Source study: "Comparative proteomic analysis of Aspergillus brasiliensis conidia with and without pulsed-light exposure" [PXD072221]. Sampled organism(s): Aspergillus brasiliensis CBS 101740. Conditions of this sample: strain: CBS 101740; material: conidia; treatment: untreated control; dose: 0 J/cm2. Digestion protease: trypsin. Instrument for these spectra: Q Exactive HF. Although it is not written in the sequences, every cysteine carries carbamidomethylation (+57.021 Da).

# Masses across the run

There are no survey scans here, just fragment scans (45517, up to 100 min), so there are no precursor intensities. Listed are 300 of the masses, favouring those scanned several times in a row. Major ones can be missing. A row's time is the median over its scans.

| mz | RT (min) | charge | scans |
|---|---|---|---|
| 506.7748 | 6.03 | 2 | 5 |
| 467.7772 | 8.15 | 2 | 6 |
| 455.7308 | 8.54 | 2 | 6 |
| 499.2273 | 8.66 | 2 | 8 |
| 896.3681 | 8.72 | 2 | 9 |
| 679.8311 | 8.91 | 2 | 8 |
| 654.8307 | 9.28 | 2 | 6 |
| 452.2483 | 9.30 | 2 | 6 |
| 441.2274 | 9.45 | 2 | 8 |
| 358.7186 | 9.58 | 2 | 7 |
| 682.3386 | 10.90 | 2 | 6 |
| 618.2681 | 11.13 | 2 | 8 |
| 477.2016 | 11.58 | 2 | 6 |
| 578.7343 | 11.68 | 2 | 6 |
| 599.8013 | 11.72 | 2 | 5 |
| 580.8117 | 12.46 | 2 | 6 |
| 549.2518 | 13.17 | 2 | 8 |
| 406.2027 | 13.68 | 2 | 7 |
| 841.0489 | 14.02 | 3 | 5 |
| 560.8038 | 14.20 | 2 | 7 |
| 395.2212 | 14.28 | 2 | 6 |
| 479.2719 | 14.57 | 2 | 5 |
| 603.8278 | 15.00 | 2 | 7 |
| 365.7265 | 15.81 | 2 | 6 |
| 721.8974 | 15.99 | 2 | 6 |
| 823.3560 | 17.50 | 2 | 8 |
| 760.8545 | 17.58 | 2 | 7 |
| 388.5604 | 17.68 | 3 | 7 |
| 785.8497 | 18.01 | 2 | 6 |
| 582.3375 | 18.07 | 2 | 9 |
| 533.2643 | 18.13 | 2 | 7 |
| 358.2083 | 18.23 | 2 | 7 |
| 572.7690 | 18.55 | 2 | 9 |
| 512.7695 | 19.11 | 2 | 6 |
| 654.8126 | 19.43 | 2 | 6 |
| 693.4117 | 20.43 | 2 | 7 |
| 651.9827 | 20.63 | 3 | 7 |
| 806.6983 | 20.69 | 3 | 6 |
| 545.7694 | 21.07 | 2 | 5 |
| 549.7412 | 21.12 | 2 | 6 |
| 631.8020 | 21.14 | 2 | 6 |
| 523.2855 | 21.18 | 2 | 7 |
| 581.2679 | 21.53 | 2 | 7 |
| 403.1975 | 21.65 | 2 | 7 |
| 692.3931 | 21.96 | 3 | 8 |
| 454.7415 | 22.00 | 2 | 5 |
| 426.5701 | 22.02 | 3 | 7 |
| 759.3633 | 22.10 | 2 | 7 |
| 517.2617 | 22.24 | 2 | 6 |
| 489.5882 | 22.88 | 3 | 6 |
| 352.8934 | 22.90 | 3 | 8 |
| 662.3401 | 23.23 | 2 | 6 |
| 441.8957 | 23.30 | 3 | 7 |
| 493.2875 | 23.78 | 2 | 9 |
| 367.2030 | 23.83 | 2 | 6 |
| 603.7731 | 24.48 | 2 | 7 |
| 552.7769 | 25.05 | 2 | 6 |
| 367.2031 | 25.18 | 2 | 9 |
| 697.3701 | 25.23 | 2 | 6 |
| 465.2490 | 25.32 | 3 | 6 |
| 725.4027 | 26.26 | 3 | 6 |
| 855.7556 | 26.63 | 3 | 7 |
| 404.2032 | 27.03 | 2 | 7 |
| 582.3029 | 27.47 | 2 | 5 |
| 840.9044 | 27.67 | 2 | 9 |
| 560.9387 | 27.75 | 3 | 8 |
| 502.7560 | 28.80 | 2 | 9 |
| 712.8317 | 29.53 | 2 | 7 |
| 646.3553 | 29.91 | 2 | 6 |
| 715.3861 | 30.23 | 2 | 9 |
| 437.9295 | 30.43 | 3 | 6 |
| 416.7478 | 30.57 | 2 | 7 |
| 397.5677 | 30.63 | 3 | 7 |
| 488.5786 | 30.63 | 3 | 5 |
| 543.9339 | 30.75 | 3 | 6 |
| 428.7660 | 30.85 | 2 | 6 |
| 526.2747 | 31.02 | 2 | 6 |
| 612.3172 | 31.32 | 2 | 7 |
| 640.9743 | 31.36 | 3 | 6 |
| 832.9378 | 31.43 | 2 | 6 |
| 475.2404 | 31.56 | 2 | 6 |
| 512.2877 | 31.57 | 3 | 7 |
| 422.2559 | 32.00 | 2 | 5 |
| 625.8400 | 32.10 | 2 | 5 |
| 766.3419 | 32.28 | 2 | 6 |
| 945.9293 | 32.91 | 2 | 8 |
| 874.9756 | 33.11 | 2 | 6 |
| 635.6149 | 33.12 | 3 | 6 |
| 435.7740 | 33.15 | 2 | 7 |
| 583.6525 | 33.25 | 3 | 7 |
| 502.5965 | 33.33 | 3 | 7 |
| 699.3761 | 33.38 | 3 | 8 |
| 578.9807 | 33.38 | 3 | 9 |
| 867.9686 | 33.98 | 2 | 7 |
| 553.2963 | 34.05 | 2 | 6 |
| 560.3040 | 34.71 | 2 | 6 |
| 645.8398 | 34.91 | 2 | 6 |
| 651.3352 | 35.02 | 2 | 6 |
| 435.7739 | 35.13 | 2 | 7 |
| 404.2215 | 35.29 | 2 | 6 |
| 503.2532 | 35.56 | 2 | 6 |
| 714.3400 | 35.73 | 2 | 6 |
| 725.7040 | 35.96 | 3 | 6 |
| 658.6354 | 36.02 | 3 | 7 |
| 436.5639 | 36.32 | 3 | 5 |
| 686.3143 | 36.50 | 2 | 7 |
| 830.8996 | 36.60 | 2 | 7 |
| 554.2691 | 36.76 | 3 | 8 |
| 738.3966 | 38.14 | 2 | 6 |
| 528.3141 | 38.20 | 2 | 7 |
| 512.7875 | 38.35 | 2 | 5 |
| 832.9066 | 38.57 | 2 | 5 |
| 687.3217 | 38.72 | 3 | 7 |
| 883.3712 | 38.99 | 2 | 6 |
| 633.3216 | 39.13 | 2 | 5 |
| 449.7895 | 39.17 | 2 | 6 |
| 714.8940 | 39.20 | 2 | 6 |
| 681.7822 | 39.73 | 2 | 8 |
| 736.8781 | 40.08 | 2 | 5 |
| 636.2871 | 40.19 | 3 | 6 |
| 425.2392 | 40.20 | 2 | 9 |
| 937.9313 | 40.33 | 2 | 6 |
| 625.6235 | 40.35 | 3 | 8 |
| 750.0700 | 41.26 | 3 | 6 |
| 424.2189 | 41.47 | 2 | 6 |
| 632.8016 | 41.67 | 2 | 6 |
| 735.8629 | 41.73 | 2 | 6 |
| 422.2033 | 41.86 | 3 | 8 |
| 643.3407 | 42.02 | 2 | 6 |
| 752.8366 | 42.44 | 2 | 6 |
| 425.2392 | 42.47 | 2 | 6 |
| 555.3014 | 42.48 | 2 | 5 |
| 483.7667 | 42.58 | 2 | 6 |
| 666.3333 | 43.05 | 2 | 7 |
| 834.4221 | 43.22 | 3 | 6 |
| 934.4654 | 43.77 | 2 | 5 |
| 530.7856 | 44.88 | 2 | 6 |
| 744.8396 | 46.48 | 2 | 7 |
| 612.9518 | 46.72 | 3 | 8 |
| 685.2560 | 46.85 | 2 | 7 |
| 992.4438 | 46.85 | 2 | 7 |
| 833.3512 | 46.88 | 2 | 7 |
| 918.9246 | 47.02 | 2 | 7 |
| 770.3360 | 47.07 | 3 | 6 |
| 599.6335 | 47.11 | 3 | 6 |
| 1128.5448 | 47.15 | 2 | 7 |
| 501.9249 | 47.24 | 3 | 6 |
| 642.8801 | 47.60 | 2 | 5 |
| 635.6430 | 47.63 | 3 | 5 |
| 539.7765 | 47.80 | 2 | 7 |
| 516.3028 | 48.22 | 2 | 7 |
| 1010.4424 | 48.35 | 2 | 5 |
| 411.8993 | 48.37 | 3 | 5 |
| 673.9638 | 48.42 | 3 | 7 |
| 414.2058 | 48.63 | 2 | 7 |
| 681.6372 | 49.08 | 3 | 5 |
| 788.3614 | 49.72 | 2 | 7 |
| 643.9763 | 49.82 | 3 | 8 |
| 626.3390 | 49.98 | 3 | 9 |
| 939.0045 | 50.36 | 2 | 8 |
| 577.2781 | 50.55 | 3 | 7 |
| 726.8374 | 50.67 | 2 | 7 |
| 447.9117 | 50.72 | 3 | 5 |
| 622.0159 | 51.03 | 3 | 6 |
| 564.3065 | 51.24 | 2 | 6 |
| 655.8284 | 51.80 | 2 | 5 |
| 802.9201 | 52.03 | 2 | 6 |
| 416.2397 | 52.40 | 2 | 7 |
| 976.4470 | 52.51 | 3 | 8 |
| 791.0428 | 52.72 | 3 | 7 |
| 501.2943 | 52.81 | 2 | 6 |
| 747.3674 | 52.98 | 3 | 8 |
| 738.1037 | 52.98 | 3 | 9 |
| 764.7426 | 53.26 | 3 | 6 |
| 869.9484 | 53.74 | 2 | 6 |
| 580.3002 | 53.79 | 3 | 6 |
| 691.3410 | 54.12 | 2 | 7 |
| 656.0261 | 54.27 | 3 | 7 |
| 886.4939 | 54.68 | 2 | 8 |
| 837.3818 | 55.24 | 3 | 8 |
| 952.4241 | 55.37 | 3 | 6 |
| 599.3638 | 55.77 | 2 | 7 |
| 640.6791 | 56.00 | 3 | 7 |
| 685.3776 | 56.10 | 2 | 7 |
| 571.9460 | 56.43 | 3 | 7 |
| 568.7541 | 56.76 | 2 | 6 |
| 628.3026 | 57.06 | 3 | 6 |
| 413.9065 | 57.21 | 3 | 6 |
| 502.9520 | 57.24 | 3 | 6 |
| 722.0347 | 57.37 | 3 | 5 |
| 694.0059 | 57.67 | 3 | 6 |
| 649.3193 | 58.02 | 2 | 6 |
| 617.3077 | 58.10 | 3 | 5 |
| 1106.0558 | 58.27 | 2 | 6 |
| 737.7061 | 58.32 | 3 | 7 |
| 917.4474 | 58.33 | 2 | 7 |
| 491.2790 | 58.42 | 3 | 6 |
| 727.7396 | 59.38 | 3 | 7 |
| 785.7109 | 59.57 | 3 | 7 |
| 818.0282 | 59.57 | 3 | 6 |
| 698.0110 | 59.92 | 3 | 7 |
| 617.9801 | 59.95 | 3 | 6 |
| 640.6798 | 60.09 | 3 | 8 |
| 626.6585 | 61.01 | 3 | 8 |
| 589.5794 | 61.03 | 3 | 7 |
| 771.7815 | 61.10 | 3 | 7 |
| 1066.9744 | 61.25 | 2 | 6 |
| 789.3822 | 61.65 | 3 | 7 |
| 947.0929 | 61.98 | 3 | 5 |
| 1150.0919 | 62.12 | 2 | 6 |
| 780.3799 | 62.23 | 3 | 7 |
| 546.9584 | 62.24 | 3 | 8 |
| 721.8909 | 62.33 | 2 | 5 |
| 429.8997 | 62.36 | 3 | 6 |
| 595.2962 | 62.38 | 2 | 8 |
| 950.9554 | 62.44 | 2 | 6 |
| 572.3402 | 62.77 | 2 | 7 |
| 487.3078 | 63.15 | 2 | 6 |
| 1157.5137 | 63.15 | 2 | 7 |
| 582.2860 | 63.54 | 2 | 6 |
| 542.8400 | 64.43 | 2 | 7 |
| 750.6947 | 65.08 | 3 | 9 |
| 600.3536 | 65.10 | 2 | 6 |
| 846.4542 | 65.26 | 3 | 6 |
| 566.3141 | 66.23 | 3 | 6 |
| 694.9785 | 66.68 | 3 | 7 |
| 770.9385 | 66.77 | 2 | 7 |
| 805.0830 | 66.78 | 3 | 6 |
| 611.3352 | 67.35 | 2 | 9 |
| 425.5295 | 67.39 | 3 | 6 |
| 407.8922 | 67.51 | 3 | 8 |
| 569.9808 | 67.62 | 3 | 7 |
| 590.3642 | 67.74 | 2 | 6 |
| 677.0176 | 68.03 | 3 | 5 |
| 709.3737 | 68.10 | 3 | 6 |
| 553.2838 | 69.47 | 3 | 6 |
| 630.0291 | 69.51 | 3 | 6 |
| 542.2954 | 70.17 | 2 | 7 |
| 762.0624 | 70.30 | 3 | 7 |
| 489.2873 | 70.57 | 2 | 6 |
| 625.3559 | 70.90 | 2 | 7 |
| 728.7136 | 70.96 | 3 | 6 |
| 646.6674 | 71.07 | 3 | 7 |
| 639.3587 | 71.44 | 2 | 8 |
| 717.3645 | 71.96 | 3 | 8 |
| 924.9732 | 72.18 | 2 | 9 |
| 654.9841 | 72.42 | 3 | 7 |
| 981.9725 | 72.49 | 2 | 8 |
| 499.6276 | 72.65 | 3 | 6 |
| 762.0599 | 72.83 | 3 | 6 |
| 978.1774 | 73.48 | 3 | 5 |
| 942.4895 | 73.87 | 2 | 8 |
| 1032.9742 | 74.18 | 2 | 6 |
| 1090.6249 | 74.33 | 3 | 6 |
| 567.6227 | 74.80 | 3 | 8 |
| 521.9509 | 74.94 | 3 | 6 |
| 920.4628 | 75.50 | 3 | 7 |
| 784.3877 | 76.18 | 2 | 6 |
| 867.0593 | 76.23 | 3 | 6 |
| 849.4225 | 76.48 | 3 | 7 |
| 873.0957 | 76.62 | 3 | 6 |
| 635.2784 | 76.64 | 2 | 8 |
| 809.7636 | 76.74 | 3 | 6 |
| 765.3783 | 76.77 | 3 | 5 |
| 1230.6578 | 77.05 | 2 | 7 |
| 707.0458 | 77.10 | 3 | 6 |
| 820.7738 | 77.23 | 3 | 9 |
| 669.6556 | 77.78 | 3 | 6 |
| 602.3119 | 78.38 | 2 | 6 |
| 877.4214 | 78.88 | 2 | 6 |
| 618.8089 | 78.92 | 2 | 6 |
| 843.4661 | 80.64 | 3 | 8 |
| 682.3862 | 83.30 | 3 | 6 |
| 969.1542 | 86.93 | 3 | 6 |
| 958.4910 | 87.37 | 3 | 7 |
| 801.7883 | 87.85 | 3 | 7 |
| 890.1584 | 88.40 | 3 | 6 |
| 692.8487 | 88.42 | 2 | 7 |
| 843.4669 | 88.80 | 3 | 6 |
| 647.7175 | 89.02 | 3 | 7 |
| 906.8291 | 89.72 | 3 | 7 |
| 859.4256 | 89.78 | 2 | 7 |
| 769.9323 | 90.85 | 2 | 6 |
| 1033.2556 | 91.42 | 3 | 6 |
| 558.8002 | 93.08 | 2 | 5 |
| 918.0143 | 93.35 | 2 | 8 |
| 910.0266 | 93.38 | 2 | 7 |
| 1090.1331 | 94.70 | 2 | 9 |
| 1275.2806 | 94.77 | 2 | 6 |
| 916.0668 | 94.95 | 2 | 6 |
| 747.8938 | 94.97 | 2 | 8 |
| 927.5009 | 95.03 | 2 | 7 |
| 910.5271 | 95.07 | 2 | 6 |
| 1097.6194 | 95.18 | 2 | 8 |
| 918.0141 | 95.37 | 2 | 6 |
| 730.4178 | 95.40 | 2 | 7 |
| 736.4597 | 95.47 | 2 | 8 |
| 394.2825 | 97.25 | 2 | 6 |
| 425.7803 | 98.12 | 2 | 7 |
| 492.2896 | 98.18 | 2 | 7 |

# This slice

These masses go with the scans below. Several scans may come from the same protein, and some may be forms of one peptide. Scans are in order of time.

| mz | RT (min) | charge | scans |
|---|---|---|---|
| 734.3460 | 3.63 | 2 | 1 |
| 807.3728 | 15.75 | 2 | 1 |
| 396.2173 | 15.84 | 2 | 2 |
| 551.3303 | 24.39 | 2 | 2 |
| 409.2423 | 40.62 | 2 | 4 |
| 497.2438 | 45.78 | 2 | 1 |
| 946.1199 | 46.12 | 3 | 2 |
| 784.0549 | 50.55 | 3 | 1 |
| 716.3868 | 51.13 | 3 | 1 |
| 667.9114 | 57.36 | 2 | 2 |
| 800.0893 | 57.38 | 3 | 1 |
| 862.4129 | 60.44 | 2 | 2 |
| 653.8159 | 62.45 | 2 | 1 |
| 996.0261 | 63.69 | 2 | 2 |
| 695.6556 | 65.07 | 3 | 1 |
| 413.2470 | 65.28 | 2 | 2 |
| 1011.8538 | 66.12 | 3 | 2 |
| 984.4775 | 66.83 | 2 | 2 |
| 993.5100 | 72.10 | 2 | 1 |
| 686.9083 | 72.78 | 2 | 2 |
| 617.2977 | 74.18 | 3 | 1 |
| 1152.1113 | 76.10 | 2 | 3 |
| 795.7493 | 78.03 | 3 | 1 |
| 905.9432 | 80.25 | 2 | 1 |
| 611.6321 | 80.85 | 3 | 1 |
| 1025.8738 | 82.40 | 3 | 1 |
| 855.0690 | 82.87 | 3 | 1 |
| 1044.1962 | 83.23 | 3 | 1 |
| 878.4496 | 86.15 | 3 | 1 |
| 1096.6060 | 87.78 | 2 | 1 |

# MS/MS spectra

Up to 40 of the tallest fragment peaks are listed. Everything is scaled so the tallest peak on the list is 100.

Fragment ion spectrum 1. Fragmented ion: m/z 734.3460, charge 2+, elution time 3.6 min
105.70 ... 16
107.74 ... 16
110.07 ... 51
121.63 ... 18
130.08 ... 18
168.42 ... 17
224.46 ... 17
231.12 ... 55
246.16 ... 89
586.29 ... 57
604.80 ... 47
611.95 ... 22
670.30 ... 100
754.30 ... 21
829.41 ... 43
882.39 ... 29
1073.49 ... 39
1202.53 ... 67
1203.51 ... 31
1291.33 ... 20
Fragment annotation: y2 +AR at 246.16; y5 +PQD at 586.29; y8 +SGV at 829.41; y10 +ED at 1073.49; y11 +E at 1202.53; y12++ +H at 670.30; b8 at 882.39; imm. H at 110.07
Peptide candidates:
1. KHEEDSGVPQDAR 99%

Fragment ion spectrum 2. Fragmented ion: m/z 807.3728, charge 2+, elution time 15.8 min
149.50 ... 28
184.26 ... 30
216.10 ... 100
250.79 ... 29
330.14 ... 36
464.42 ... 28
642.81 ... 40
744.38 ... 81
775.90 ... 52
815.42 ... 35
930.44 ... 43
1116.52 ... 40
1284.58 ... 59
Fragment annotation: y7 at 744.38; y8 +A at 815.42; y9 +D at 930.44; y11 +DA at 1116.52; y13++ +PA at 642.81; b2 +SQ at 216.10; b3 +N at 330.14
Peptide candidates:
1. SQNPADADAPQGEVSK 90%

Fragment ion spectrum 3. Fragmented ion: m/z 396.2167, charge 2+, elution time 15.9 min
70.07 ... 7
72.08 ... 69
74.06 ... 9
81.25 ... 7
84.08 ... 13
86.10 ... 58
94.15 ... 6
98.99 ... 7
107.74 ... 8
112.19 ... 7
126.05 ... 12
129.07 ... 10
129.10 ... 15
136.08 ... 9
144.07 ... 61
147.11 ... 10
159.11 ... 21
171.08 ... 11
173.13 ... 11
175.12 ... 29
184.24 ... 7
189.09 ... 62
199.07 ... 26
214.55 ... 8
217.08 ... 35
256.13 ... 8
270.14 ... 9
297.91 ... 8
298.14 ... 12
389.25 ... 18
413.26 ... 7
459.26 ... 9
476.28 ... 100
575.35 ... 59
Fragment annotation: y1 +R at 175.12; y3 +TL at 389.25; y4 +S at 476.28; y5 +V at 575.35; b2 +DT at 217.08; y4-NH3 at 459.26; b2-H2O at 199.07; b3-H2O at 298.14; a2 at 189.09; imm. V at 72.08; imm. T at 74.06; imm. L/I at 86.10
Peptide candidates:
1. DTVSTLR 75%

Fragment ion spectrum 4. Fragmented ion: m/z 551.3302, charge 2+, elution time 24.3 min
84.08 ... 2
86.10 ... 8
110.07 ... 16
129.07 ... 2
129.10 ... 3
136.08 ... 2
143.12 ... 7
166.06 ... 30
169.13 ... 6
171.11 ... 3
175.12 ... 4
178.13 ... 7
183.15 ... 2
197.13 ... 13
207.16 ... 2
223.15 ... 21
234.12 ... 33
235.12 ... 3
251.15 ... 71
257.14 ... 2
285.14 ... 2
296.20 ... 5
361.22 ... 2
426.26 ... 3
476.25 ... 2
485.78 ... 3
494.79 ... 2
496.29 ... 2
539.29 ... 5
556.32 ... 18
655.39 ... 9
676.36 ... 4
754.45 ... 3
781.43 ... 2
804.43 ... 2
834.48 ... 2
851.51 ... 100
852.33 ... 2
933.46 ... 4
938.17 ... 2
Fragment annotation: y1 +R at 175.12; y7 at 851.51; y7++ at 426.26; b2 +HI at 251.15; y7-NH3 at 834.48; a2 at 223.15; int. VA-CO at 143.12; int. VA at 171.11; imm. K-NH3 at 84.08; imm. L/I at 86.10; imm. H at 110.07; imm. Y at 136.08
Peptide candidates:
1. HIVAKYKSR 50%

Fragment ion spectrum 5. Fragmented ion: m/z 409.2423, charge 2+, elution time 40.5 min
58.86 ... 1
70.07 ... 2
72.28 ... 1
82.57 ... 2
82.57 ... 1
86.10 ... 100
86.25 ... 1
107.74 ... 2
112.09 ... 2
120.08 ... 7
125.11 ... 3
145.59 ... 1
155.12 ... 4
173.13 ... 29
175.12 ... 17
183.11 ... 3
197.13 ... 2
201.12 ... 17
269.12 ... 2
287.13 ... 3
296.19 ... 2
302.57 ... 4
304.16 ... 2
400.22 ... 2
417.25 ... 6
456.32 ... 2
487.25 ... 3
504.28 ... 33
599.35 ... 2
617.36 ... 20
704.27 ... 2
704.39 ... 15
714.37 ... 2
Fragment annotation: y1 +R at 175.12; y4 +TDL at 504.28; y5 +L at 617.36; y6 +S at 704.39; b2 +LS at 201.12; y4-NH3 at 487.25; y5-H2O at 599.35; b2-H2O at 183.11; b3-H2O at 296.19; a2 at 173.13; imm. L/I at 86.10; imm. R-NH3 at 112.09
Peptide candidates:
1. LSLTDLR 98%

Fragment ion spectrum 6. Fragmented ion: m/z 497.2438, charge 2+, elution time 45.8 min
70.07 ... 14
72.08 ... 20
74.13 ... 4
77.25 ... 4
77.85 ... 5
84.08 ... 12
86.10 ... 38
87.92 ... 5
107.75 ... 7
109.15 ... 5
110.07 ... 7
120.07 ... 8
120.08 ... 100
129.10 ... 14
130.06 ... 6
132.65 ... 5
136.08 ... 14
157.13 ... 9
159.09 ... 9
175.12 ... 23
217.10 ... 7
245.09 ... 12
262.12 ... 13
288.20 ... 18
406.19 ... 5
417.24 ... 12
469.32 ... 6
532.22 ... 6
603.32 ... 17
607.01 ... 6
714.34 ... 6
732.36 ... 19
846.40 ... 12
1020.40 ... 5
Fragment annotation: y1 +R at 175.12; y2 +L at 288.20; y3 +E at 417.24; y4 +W at 603.32; y5 +E at 732.36; y6 +N at 846.40; b2 +FN at 262.12; y5-H2O at 714.34; b2-NH3 at 245.09; imm. L/I at 86.10; imm. F at 120.08; imm. W at 159.09
Peptide candidates:
1. FNEWELR 99%

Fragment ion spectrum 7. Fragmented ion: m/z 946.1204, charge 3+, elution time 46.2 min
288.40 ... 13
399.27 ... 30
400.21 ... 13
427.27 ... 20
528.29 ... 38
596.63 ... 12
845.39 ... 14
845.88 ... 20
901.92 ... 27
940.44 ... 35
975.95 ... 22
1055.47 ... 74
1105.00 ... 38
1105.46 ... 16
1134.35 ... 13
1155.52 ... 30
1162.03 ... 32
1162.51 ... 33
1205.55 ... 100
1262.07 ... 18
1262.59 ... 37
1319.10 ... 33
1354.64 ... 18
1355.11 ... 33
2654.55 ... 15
Fragment annotation: y4 at 528.29; y6++ +RD at 400.21; y15++ at 845.39; y16++ +L at 901.92; y18++ +CF at 1055.47; y19++ +V at 1105.00; y20++ +N at 1162.03; y21++ +S at 1205.55; y22++ +I at 1262.07; y23++ +N at 1319.10; y24++ +A at 1354.64; b4 at 427.27; precursor-NH3+++ at 940.44
Peptide candidates:
1. KANISNVCFLSSAGCDLAERDQQPR 90%

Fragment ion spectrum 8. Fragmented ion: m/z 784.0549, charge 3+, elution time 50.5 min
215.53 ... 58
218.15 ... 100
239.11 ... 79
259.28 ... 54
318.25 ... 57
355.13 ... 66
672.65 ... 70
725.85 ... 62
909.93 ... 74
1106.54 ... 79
Fragment annotation: y2 +AK at 218.15; y20++ at 1106.54; b2 +HT at 239.11; b16++ at 909.93
Peptide candidates:
1. HTFQATSTSERDSWIAALEAK at M+1 60%

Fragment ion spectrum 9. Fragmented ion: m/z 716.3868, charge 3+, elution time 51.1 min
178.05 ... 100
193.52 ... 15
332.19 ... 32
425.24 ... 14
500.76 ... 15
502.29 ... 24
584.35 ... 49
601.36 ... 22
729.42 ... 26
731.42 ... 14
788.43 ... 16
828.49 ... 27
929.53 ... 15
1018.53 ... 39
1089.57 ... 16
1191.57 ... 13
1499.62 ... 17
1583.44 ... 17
Fragment annotation: y3 +GQK at 332.19; y5 +AV at 502.29; y6 +V at 601.36; y7 +Q at 729.42; y8 +V at 828.49; y9 +T at 929.53; b5 at 584.35; b6 +F at 731.42; b7 +G at 788.43; b9 +TE at 1018.53; b10 +A at 1089.57; b9-H2O++ at 500.76
Peptide candidates:
1. RSQLVFGTEAETVQVAVGQK 99%

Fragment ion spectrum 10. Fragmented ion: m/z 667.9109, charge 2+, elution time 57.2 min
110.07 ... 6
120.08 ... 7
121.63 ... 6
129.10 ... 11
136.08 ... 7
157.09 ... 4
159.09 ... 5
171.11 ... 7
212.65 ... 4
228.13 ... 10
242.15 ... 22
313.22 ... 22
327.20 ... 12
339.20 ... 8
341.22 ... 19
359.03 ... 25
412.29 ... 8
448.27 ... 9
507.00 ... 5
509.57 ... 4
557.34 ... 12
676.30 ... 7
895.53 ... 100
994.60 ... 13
Fragment annotation: y5 at 557.34; y8 +PLQ at 895.53; y8++ at 448.27; y9 +V at 994.60; b2 +LG at 171.11; b3 +A at 242.15; b4 +V at 341.22; a4 at 313.22; int. GAV at 228.13; int. GAVV at 327.20; int. PLQ at 339.20
Peptide candidates:
1. LGAVVPLQPITAR 90%

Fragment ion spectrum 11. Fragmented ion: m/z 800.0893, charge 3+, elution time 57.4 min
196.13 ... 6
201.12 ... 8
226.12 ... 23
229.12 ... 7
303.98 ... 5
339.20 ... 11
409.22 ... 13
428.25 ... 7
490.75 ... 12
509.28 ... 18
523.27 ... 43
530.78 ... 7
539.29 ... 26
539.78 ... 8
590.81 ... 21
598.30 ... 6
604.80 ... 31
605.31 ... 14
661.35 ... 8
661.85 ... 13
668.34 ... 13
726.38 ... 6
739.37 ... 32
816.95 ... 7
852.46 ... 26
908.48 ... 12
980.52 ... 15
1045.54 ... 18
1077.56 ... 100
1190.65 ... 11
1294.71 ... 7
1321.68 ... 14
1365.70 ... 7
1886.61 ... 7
Fragment annotation: y3 +AYR at 409.22; y6 +ATS at 668.34; y7 +A at 739.37; y8 +L at 852.46; y9 +Q at 980.52; y10 +P at 1077.56; y10++ at 539.29; y11 +L at 1190.65; b2 +LD at 229.12; b8 at 908.48; b9 +H at 1045.54; b9++ at 523.27; b10++ +Y at 604.80; b11 +L at 1321.68; b11++ at 661.35; y10-NH3++ at 530.78; a2 at 201.12; int. PQ at 226.12; int. LPQ at 339.20
Peptide candidates:
1. LDPTRPVEHYLPQLAATSAYR 99%

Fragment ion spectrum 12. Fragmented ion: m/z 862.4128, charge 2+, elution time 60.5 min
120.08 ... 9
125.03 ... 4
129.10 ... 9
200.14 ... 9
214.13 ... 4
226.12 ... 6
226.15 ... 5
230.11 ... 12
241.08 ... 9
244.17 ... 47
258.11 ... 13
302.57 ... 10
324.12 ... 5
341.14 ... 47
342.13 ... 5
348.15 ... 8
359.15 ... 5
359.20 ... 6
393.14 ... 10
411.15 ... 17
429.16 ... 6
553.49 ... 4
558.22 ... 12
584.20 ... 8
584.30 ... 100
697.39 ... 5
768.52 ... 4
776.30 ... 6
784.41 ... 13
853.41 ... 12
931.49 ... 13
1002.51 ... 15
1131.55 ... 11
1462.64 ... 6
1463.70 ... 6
Fragment annotation: y2 +PK at 244.17; y3 +D at 359.20; y5 +PQ at 584.30; y6 +I at 697.39; y7 +S at 784.41; y8 +F at 931.49; y9 +A at 1002.51; y10 +E at 1131.55; b2 +QE at 258.11; b3 +T at 359.15; y1-H2O at 129.10; y2-H2O at 226.15; b2-NH3 at 241.08; b3-H2O at 341.14; b3-NH3 at 342.13; b4-NH3 at 429.16; b7-NH3 at 776.30; b13-H2O at 1462.64; a2 at 230.11; precursor-H2O++ at 853.41; int. PQ at 226.12; int. FEA at 348.15; imm. F at 120.08
Peptide candidates:
1. QETSFEAFSIPQDPK 99%

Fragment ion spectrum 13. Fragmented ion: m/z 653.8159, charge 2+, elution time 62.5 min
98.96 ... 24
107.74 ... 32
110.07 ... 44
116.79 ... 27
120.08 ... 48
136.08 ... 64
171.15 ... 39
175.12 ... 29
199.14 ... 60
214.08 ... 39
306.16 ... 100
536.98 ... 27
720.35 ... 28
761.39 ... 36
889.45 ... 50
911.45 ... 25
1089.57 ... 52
Fragment annotation: y1 +R at 175.12; y2 +M at 306.16; y6 at 761.39; y7 +Q at 889.45; y9 +SL at 1089.57
Peptide candidates:
1. GCSLQNLIDMR 99%

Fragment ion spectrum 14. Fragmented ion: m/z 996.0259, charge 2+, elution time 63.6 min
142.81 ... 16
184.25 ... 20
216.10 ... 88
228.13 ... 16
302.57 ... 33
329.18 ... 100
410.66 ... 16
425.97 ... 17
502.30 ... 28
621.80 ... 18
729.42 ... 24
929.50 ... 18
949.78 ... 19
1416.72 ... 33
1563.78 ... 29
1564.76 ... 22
Fragment annotation: y5 at 502.30; y7 +QV at 729.42; y14 at 1416.72; y15 +F at 1563.78; b2 +SQ at 216.10; b3 +L at 329.18; int. VQ at 228.13
Peptide candidates:
1. SQLVFGTEAETVQVAVGQK 90%

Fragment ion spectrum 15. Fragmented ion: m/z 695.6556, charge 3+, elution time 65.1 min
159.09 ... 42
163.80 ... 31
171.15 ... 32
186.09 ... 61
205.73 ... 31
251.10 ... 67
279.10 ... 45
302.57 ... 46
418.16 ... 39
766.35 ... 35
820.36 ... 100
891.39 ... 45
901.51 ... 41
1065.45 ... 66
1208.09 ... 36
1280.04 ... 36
Fragment annotation: y7 at 820.36; y8 +A at 891.39; y10 +SS at 1065.45; b2 +AN at 186.09
Peptide candidates:
1. ANISNVCFLSSAGCDLAER at M+1 55%

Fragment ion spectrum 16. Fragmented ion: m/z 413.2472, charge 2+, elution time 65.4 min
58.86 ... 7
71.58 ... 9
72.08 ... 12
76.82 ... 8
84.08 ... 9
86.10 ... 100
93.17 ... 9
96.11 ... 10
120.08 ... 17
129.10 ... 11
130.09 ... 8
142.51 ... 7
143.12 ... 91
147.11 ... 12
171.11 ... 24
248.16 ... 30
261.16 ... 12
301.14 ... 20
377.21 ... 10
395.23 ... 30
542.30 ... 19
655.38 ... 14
Fragment annotation: y1 +K at 147.11; y2 +T at 248.16; y3 +F at 395.23; y4 +F at 542.30; y5 +L at 655.38; b2 +GL at 171.11; y1-H2O at 129.10; y1-NH3 at 130.09; y3-H2O at 377.21; a2 at 143.12; int. LF at 261.16; imm. K-NH3 at 84.08; imm. L/I at 86.10; imm. F at 120.08
Peptide candidates:
1. GLLFFTK 99%

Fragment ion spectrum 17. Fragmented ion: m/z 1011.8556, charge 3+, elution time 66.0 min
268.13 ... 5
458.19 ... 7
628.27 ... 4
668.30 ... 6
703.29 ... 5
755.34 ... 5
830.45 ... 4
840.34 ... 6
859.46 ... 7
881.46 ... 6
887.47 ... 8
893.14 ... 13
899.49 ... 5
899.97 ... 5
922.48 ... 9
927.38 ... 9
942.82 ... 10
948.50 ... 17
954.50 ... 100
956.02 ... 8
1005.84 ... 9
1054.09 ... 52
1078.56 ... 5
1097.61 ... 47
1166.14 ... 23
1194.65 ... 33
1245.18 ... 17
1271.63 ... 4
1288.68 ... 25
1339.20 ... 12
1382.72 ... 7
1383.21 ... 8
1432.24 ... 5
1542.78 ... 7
Fragment annotation: y13 at 1542.78; y15++ +VR at 899.49; y16++ +I at 956.02; y18++ +PV at 1054.09; y19++ +S at 1097.61; y20++ +H at 1166.14; y21++ +G at 1194.65; y22++ +T at 1245.18; y23++ +S at 1288.68; y24++ +T at 1339.20; y25++ +S at 1382.72; b5 at 458.19; b8 +STG at 703.29; b9 +H at 840.34; b10 +S at 927.38; b7-H2O at 628.27; precursor-H2O+++ at 1005.84
Peptide candidates:
1. GDPSTSTGHSPVIVRPGFYAENILLYSR 90%

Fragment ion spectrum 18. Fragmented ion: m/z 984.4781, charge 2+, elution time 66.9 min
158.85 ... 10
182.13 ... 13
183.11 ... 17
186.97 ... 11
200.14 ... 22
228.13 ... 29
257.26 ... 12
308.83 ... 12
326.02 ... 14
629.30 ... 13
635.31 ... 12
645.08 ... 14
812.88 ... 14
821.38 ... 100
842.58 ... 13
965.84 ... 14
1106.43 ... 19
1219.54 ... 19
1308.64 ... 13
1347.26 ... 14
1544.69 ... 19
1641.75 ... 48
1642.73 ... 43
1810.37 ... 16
Fragment annotation: y9 at 1106.43; y10 +L at 1219.54; y13 +PEV at 1544.69; y14 +P at 1641.75; y14++ at 821.38; b2 +QV at 228.13; y14-NH3++ at 812.88; a2 at 200.14
Peptide candidates:
1. QVVPPEVLEDTWNNGDR 90%

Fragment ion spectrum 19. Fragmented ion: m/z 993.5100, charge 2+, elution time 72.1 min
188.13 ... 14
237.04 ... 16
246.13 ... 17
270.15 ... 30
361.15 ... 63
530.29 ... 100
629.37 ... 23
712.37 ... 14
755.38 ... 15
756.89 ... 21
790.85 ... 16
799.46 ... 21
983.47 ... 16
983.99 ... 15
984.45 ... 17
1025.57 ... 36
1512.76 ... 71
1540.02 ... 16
Fragment annotation: y5 at 530.29; y6 +V at 629.37; y8 +GI at 799.46; y10 +PE at 1025.57; y14 at 1512.76; y14++ at 756.89; b3 +SLC at 361.15
Peptide candidates:
1. SLCIPFDQPEGIVPGQTK 90%

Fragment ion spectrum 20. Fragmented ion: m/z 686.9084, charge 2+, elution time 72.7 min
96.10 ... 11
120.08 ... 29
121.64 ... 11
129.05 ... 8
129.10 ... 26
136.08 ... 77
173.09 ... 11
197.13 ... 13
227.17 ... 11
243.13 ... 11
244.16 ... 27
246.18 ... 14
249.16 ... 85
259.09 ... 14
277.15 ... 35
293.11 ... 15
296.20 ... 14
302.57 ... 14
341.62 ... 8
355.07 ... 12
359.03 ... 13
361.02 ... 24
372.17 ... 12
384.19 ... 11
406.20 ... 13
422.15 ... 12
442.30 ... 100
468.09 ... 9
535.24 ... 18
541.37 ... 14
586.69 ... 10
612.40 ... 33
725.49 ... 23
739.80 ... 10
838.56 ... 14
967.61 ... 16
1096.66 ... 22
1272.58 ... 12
Fragment annotation: y2 +VK at 246.18; y4 +PV at 442.30; y5 +V at 541.37; y6 +A at 612.40; y7 +L at 725.49; y9 +EL at 967.61; y10 +E at 1096.66; b2 +IY at 277.15; b3 +E at 406.20; b4 +E at 535.24; y1-H2O at 129.10; a2 at 249.16; int. VP at 197.13; int. LL at 227.17; int. EL at 243.13; int. EE at 259.09; int. YE at 293.11; int. VPV at 296.20; int. EEL at 372.17; imm. Y at 136.08
Peptide candidates:
1. IYEELLAVPVVK 99%

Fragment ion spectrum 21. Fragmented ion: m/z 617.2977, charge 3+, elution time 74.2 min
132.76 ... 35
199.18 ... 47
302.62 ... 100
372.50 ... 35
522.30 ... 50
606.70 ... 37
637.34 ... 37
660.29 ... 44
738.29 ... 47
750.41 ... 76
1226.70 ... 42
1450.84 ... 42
Fragment annotation: y4 at 522.30; y5 +D at 637.34; y6 +L at 750.41; b7 at 738.29
Peptide candidates:
1. DGAHEEVM(+15.99)TILDLYAR at M+1 90%

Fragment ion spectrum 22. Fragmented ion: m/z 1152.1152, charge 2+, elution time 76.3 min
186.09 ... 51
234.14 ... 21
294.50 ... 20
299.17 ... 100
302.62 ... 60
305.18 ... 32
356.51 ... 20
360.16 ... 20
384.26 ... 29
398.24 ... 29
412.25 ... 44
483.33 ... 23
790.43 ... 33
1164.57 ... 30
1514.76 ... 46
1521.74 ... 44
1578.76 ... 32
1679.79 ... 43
Fragment annotation: y2 +SK at 234.14; y3 +A at 305.18; y8 at 790.43; y12 at 1164.57; y15 +PM(+15.99)L at 1521.74; y16 +G at 1578.76; b2 +GQ at 186.09; b3 +L at 299.17; b4 +I at 412.25; y16-CH4SO at 1514.76; a4 at 384.26
Peptide candidates:
1. GQLIVLTGPM(+15.99)LTTGDELATAASK 90%

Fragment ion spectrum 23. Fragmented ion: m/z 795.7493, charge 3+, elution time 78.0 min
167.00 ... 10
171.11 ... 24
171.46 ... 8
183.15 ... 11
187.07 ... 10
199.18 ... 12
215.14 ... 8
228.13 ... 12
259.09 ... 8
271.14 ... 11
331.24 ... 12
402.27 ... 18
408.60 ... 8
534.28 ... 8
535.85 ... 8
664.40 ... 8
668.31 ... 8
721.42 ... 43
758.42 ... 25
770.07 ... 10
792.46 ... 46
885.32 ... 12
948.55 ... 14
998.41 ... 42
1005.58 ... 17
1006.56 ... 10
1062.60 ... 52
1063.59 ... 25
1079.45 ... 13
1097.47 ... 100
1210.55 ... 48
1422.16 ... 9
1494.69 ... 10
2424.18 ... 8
Fragment annotation: nothing assigned
Peptide candidates: unidentified

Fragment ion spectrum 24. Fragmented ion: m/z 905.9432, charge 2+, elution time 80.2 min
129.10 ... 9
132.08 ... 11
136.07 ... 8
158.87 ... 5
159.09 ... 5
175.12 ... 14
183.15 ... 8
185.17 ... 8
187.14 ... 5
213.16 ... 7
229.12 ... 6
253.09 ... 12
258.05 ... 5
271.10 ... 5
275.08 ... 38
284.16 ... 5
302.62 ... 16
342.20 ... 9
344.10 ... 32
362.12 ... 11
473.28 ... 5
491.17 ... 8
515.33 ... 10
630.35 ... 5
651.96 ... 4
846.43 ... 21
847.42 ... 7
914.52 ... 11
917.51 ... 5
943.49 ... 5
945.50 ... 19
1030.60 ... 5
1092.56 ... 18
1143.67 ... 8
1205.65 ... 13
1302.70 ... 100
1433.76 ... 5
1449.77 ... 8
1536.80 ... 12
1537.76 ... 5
Fragment annotation: y1 +R at 175.12; y4 +VLQ at 515.33; y5 +D at 630.35; y7 +SE at 846.43; y8 +V at 945.50; y9 +F at 1092.56; y10 +L at 1205.65; y11 +P at 1302.70; y12 +F at 1449.77; y13 +S at 1536.80; b2 +NC at 275.08; b3 +S at 362.12; b2-NH3 at 258.05; b3-H2O at 344.10; b4-H2O at 491.17; int. VL-CO at 185.17; int. VL at 213.16
Peptide candidates:
1. NCSFPLFVSEDVLQR 99%

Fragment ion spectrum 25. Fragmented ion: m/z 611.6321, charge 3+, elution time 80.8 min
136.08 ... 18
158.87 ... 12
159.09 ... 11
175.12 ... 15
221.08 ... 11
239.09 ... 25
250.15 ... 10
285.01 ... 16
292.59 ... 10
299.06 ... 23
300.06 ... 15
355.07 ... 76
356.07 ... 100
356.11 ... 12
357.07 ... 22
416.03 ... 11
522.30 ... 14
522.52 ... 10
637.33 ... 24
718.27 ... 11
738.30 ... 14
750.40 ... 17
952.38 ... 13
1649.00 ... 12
Fragment annotation: y1 +R at 175.12; y4 +LYA at 522.30; y5 +D at 637.33; y6 +L at 750.40; b7 at 738.30; b9-H2O at 952.38; imm. Y at 136.08
Peptide candidates:
1. DGAHEEVMTILDLYAR 90%

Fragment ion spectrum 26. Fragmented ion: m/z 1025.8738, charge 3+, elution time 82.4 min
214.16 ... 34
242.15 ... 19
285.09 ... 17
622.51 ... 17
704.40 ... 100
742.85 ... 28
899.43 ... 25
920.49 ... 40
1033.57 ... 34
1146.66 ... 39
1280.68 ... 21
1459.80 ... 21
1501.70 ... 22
Fragment annotation: y6 at 704.40; y8 +TD at 920.49; y9 +L at 1033.57; y10 +I at 1146.66; y13 +AEL at 1459.80; b2 +QL at 242.15; b14 at 1501.70; b14-NH3++ at 742.85; b17-NH3++ at 899.43; a2 at 214.16
Peptide candidates:
1. QLCITSADGHTGFLIAELILTDPNFAKK at M+2 90%

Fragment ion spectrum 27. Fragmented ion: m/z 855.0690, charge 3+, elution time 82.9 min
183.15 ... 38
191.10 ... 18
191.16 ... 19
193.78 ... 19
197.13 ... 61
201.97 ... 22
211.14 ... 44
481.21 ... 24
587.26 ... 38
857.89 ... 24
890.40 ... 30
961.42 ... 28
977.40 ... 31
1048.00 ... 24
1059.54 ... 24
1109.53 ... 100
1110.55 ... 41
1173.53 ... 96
Fragment annotation: y7 at 977.40; y9 +PV at 1173.53; y9++ at 587.26; b9 at 961.42; y9-CH4SO at 1109.53
Peptide candidates:
1. QAWNDGAFAPLFAPVYQNM(+15.99)SYR at M+1 60%

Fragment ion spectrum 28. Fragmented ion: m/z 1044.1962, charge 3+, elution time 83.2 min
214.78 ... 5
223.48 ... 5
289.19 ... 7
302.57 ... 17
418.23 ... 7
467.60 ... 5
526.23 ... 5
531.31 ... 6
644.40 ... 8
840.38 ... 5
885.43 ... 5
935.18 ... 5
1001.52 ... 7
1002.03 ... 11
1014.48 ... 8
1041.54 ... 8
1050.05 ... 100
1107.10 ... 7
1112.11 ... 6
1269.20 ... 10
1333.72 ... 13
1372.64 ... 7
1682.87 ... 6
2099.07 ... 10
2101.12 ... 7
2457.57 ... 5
Fragment annotation: y3 +AAK at 289.19; y4 +E at 418.23; y5 +I at 531.31; y6 +L at 644.40; y18++ at 1001.52; y19 +P at 2099.07; y19++ at 1050.05; y19-NH3++ at 1041.54; b10-H2O at 1014.48; y18++ 13C at 1002.03
Peptide candidates:
1. GIGADTMCLIPPANQDKFDITVELIEAAK 60%

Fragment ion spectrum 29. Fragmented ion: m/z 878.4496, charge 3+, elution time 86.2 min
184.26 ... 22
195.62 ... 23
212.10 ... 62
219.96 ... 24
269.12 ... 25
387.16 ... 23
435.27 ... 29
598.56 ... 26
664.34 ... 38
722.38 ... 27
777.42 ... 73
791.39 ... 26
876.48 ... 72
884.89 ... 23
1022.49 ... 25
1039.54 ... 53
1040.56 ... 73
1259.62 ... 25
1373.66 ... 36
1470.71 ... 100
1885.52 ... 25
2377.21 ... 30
Fragment annotation: y3 +IFR at 435.27; y5 +ND at 664.34; y6 +L at 777.42; y7 +V at 876.48; y8 +Y at 1039.54; y10 +GY at 1259.62; y11 +N at 1373.66; y12 +P at 1470.71; b6 at 722.38; y13-NH3++ at 791.39; int. PN at 212.10; int. PNG at 269.12
Peptide candidates:
1. FVQTFVLAEQPNGYYVLNDIFR 90%

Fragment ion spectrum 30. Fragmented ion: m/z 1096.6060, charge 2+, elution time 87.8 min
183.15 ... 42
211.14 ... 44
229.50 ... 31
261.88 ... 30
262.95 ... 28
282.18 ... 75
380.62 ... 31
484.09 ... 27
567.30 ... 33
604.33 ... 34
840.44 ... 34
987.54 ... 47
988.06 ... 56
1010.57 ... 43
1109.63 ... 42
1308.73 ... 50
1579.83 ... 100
Fragment annotation: y6 at 604.33; y10 at 1010.57; y11 +V at 1109.63; y13 +AQ at 1308.73; y16 +GDV at 1579.83; y20++ at 987.54; int. PI-CO at 183.15; int. PI at 211.14; int. API at 282.18
Peptide candidates:
1. FAPIALGDVAQVVAHVLTGEGK 90%

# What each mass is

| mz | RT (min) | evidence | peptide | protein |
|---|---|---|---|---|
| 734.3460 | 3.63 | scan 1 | KHEEDSGVPQDAR | proline--tRNA ligase (A0A1L9U5D7) |
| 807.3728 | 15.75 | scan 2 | SQNPADADAPQGEVSK | proline--tRNA ligase (A0A1L9U5D7) |
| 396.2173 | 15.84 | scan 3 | DTVSTLR (uncertain) | NmrA-like domain-containing protein (A0A1L9UF33), if the peptide is right |
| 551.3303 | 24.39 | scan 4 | HIVAKYKSR (uncertain) | Zn(2)-C6 fungal-type domain-containing protein (A0A1L9UR27), if the peptide is right |
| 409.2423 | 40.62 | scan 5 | LSLTDLR | Zn(2)-C6 fungal-type domain-containing protein (A0A1L9UR27) |
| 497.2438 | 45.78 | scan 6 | FNEWELR | proline--tRNA ligase (A0A1L9U5D7) |
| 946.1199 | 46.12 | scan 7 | KANISNVCFLSSAGCDLAERDQQPR | NmrA-like domain-containing protein (A0A1L9UF33) |
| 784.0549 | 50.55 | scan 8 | HTFQATSTSERDSWIAALEAK at M+1 (uncertain) | PH domain-containing protein (A0A1L9UT24), if the peptide is right |
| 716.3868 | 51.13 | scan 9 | RSQLVFGTEAETVQVAVGQK | NTF2 domain-containing protein (A0A1L9UCL0) |
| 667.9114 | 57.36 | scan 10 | LGAVVPLQPITAR | Zinc metalloprotease (A0A1L9UI68) |
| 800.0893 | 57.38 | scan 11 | LDPTRPVEHYLPQLAATSAYR | Beta-lactamase-related domain-containing protein (A0A1L9U3N7) |
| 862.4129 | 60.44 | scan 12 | QETSFEAFSIPQDPK | Beta-lactamase-related domain-containing protein (A0A1L9U3N7) |
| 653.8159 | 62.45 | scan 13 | GCSLQNLIDMR | Beta-lactamase-related domain-containing protein (A0A1L9U3N7) |
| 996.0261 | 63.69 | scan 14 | SQLVFGTEAETVQVAVGQK | NTF2 domain-containing protein (A0A1L9UCL0) |
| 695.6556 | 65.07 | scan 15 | ANISNVCFLSSAGCDLAER at M+1 (uncertain) | NmrA-like domain-containing protein (A0A1L9UF33), if the peptide is right |
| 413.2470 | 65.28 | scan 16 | GLLFFTK | PH domain-containing protein (A0A1L9UT24) |
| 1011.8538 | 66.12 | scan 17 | GDPSTSTGHSPVIVRPGFYAENILLYSR | NmrA-like domain-containing protein (A0A1L9UF33) |
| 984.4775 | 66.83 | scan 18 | QVVPPEVLEDTWNNGDR | Beta-lactamase-related domain-containing protein (A0A1L9U3N7) |
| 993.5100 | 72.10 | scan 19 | SLCIPFDQPEGIVPGQTK | proline--tRNA ligase (A0A1L9U5D7) |
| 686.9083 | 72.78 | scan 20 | IYEELLAVPVVK | proline--tRNA ligase (A0A1L9U5D7) |
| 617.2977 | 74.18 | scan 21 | DGAHEEVM(+15.99)TILDLYAR at M+1 | proline--tRNA ligase (A0A1L9U5D7) |
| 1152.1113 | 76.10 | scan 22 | GQLIVLTGPM(+15.99)LTTGDELATAASK | NmrA-like domain-containing protein (A0A1L9UF33) |
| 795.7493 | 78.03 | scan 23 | no label | - |
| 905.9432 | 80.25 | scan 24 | NCSFPLFVSEDVLQR | proline--tRNA ligase (A0A1L9U5D7) |
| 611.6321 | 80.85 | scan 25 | DGAHEEVMTILDLYAR | proline--tRNA ligase (A0A1L9U5D7) |
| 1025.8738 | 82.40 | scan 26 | QLCITSADGHTGFLIAELILTDPNFAKK at M+2 | NmrA-like domain-containing protein (A0A1L9UF33) |
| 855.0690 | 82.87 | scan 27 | QAWNDGAFAPLFAPVYQNM(+15.99)SYR at M+1 (uncertain) | Beta-lactamase-related domain-containing protein (A0A1L9U3N7), if the peptide is right |
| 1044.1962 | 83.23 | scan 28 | GIGADTMCLIPPANQDKFDITVELIEAAK (uncertain) | NmrA-like domain-containing protein (A0A1L9UF33), if the peptide is right |
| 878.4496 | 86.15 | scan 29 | FVQTFVLAEQPNGYYVLNDIFR | NTF2 domain-containing protein (A0A1L9UCL0) |
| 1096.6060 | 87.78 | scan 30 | FAPIALGDVAQVVAHVLTGEGK | NmrA-like domain-containing protein (A0A1L9UF33) |

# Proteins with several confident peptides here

- Scans 1, 2, 6, 19, 20, 21, 24 and 25: 7 peptides of proline--tRNA ligase (ASPBRDRAFT_187593, A0A1L9U5D7). These scans cover residues 25-40, 149-163, 254-281, 434-440, 546-558 and 566-583 of its 603 residues.
- Scans 7, 17, 22, 26 and 30: 5 peptides of NmrA-like domain-containing protein (ASPBRDRAFT_208055, A0A1L9UF33). These scans cover residues 4-31, 103-127, 143-170, 188-209 and 218-240 of its 327 residues. Scans 3, 15 and 28 may belong here too.
- Scans 9, 14 and 29: 3 peptides of NTF2 domain-containing protein (ASPBRDRAFT_130826, A0A1L9UCL0). These scans cover residues 87-106 and 154-175 of its 529 residues.
- Scans 11, 12, 13 and 18: 4 peptides of Beta-lactamase-related domain-containing protein (ASPBRDRAFT_49174, A0A1L9U3N7). These scans cover residues 34-48, 115-146 and 277-293 of its 380 residues. Scan 27 may belong here too.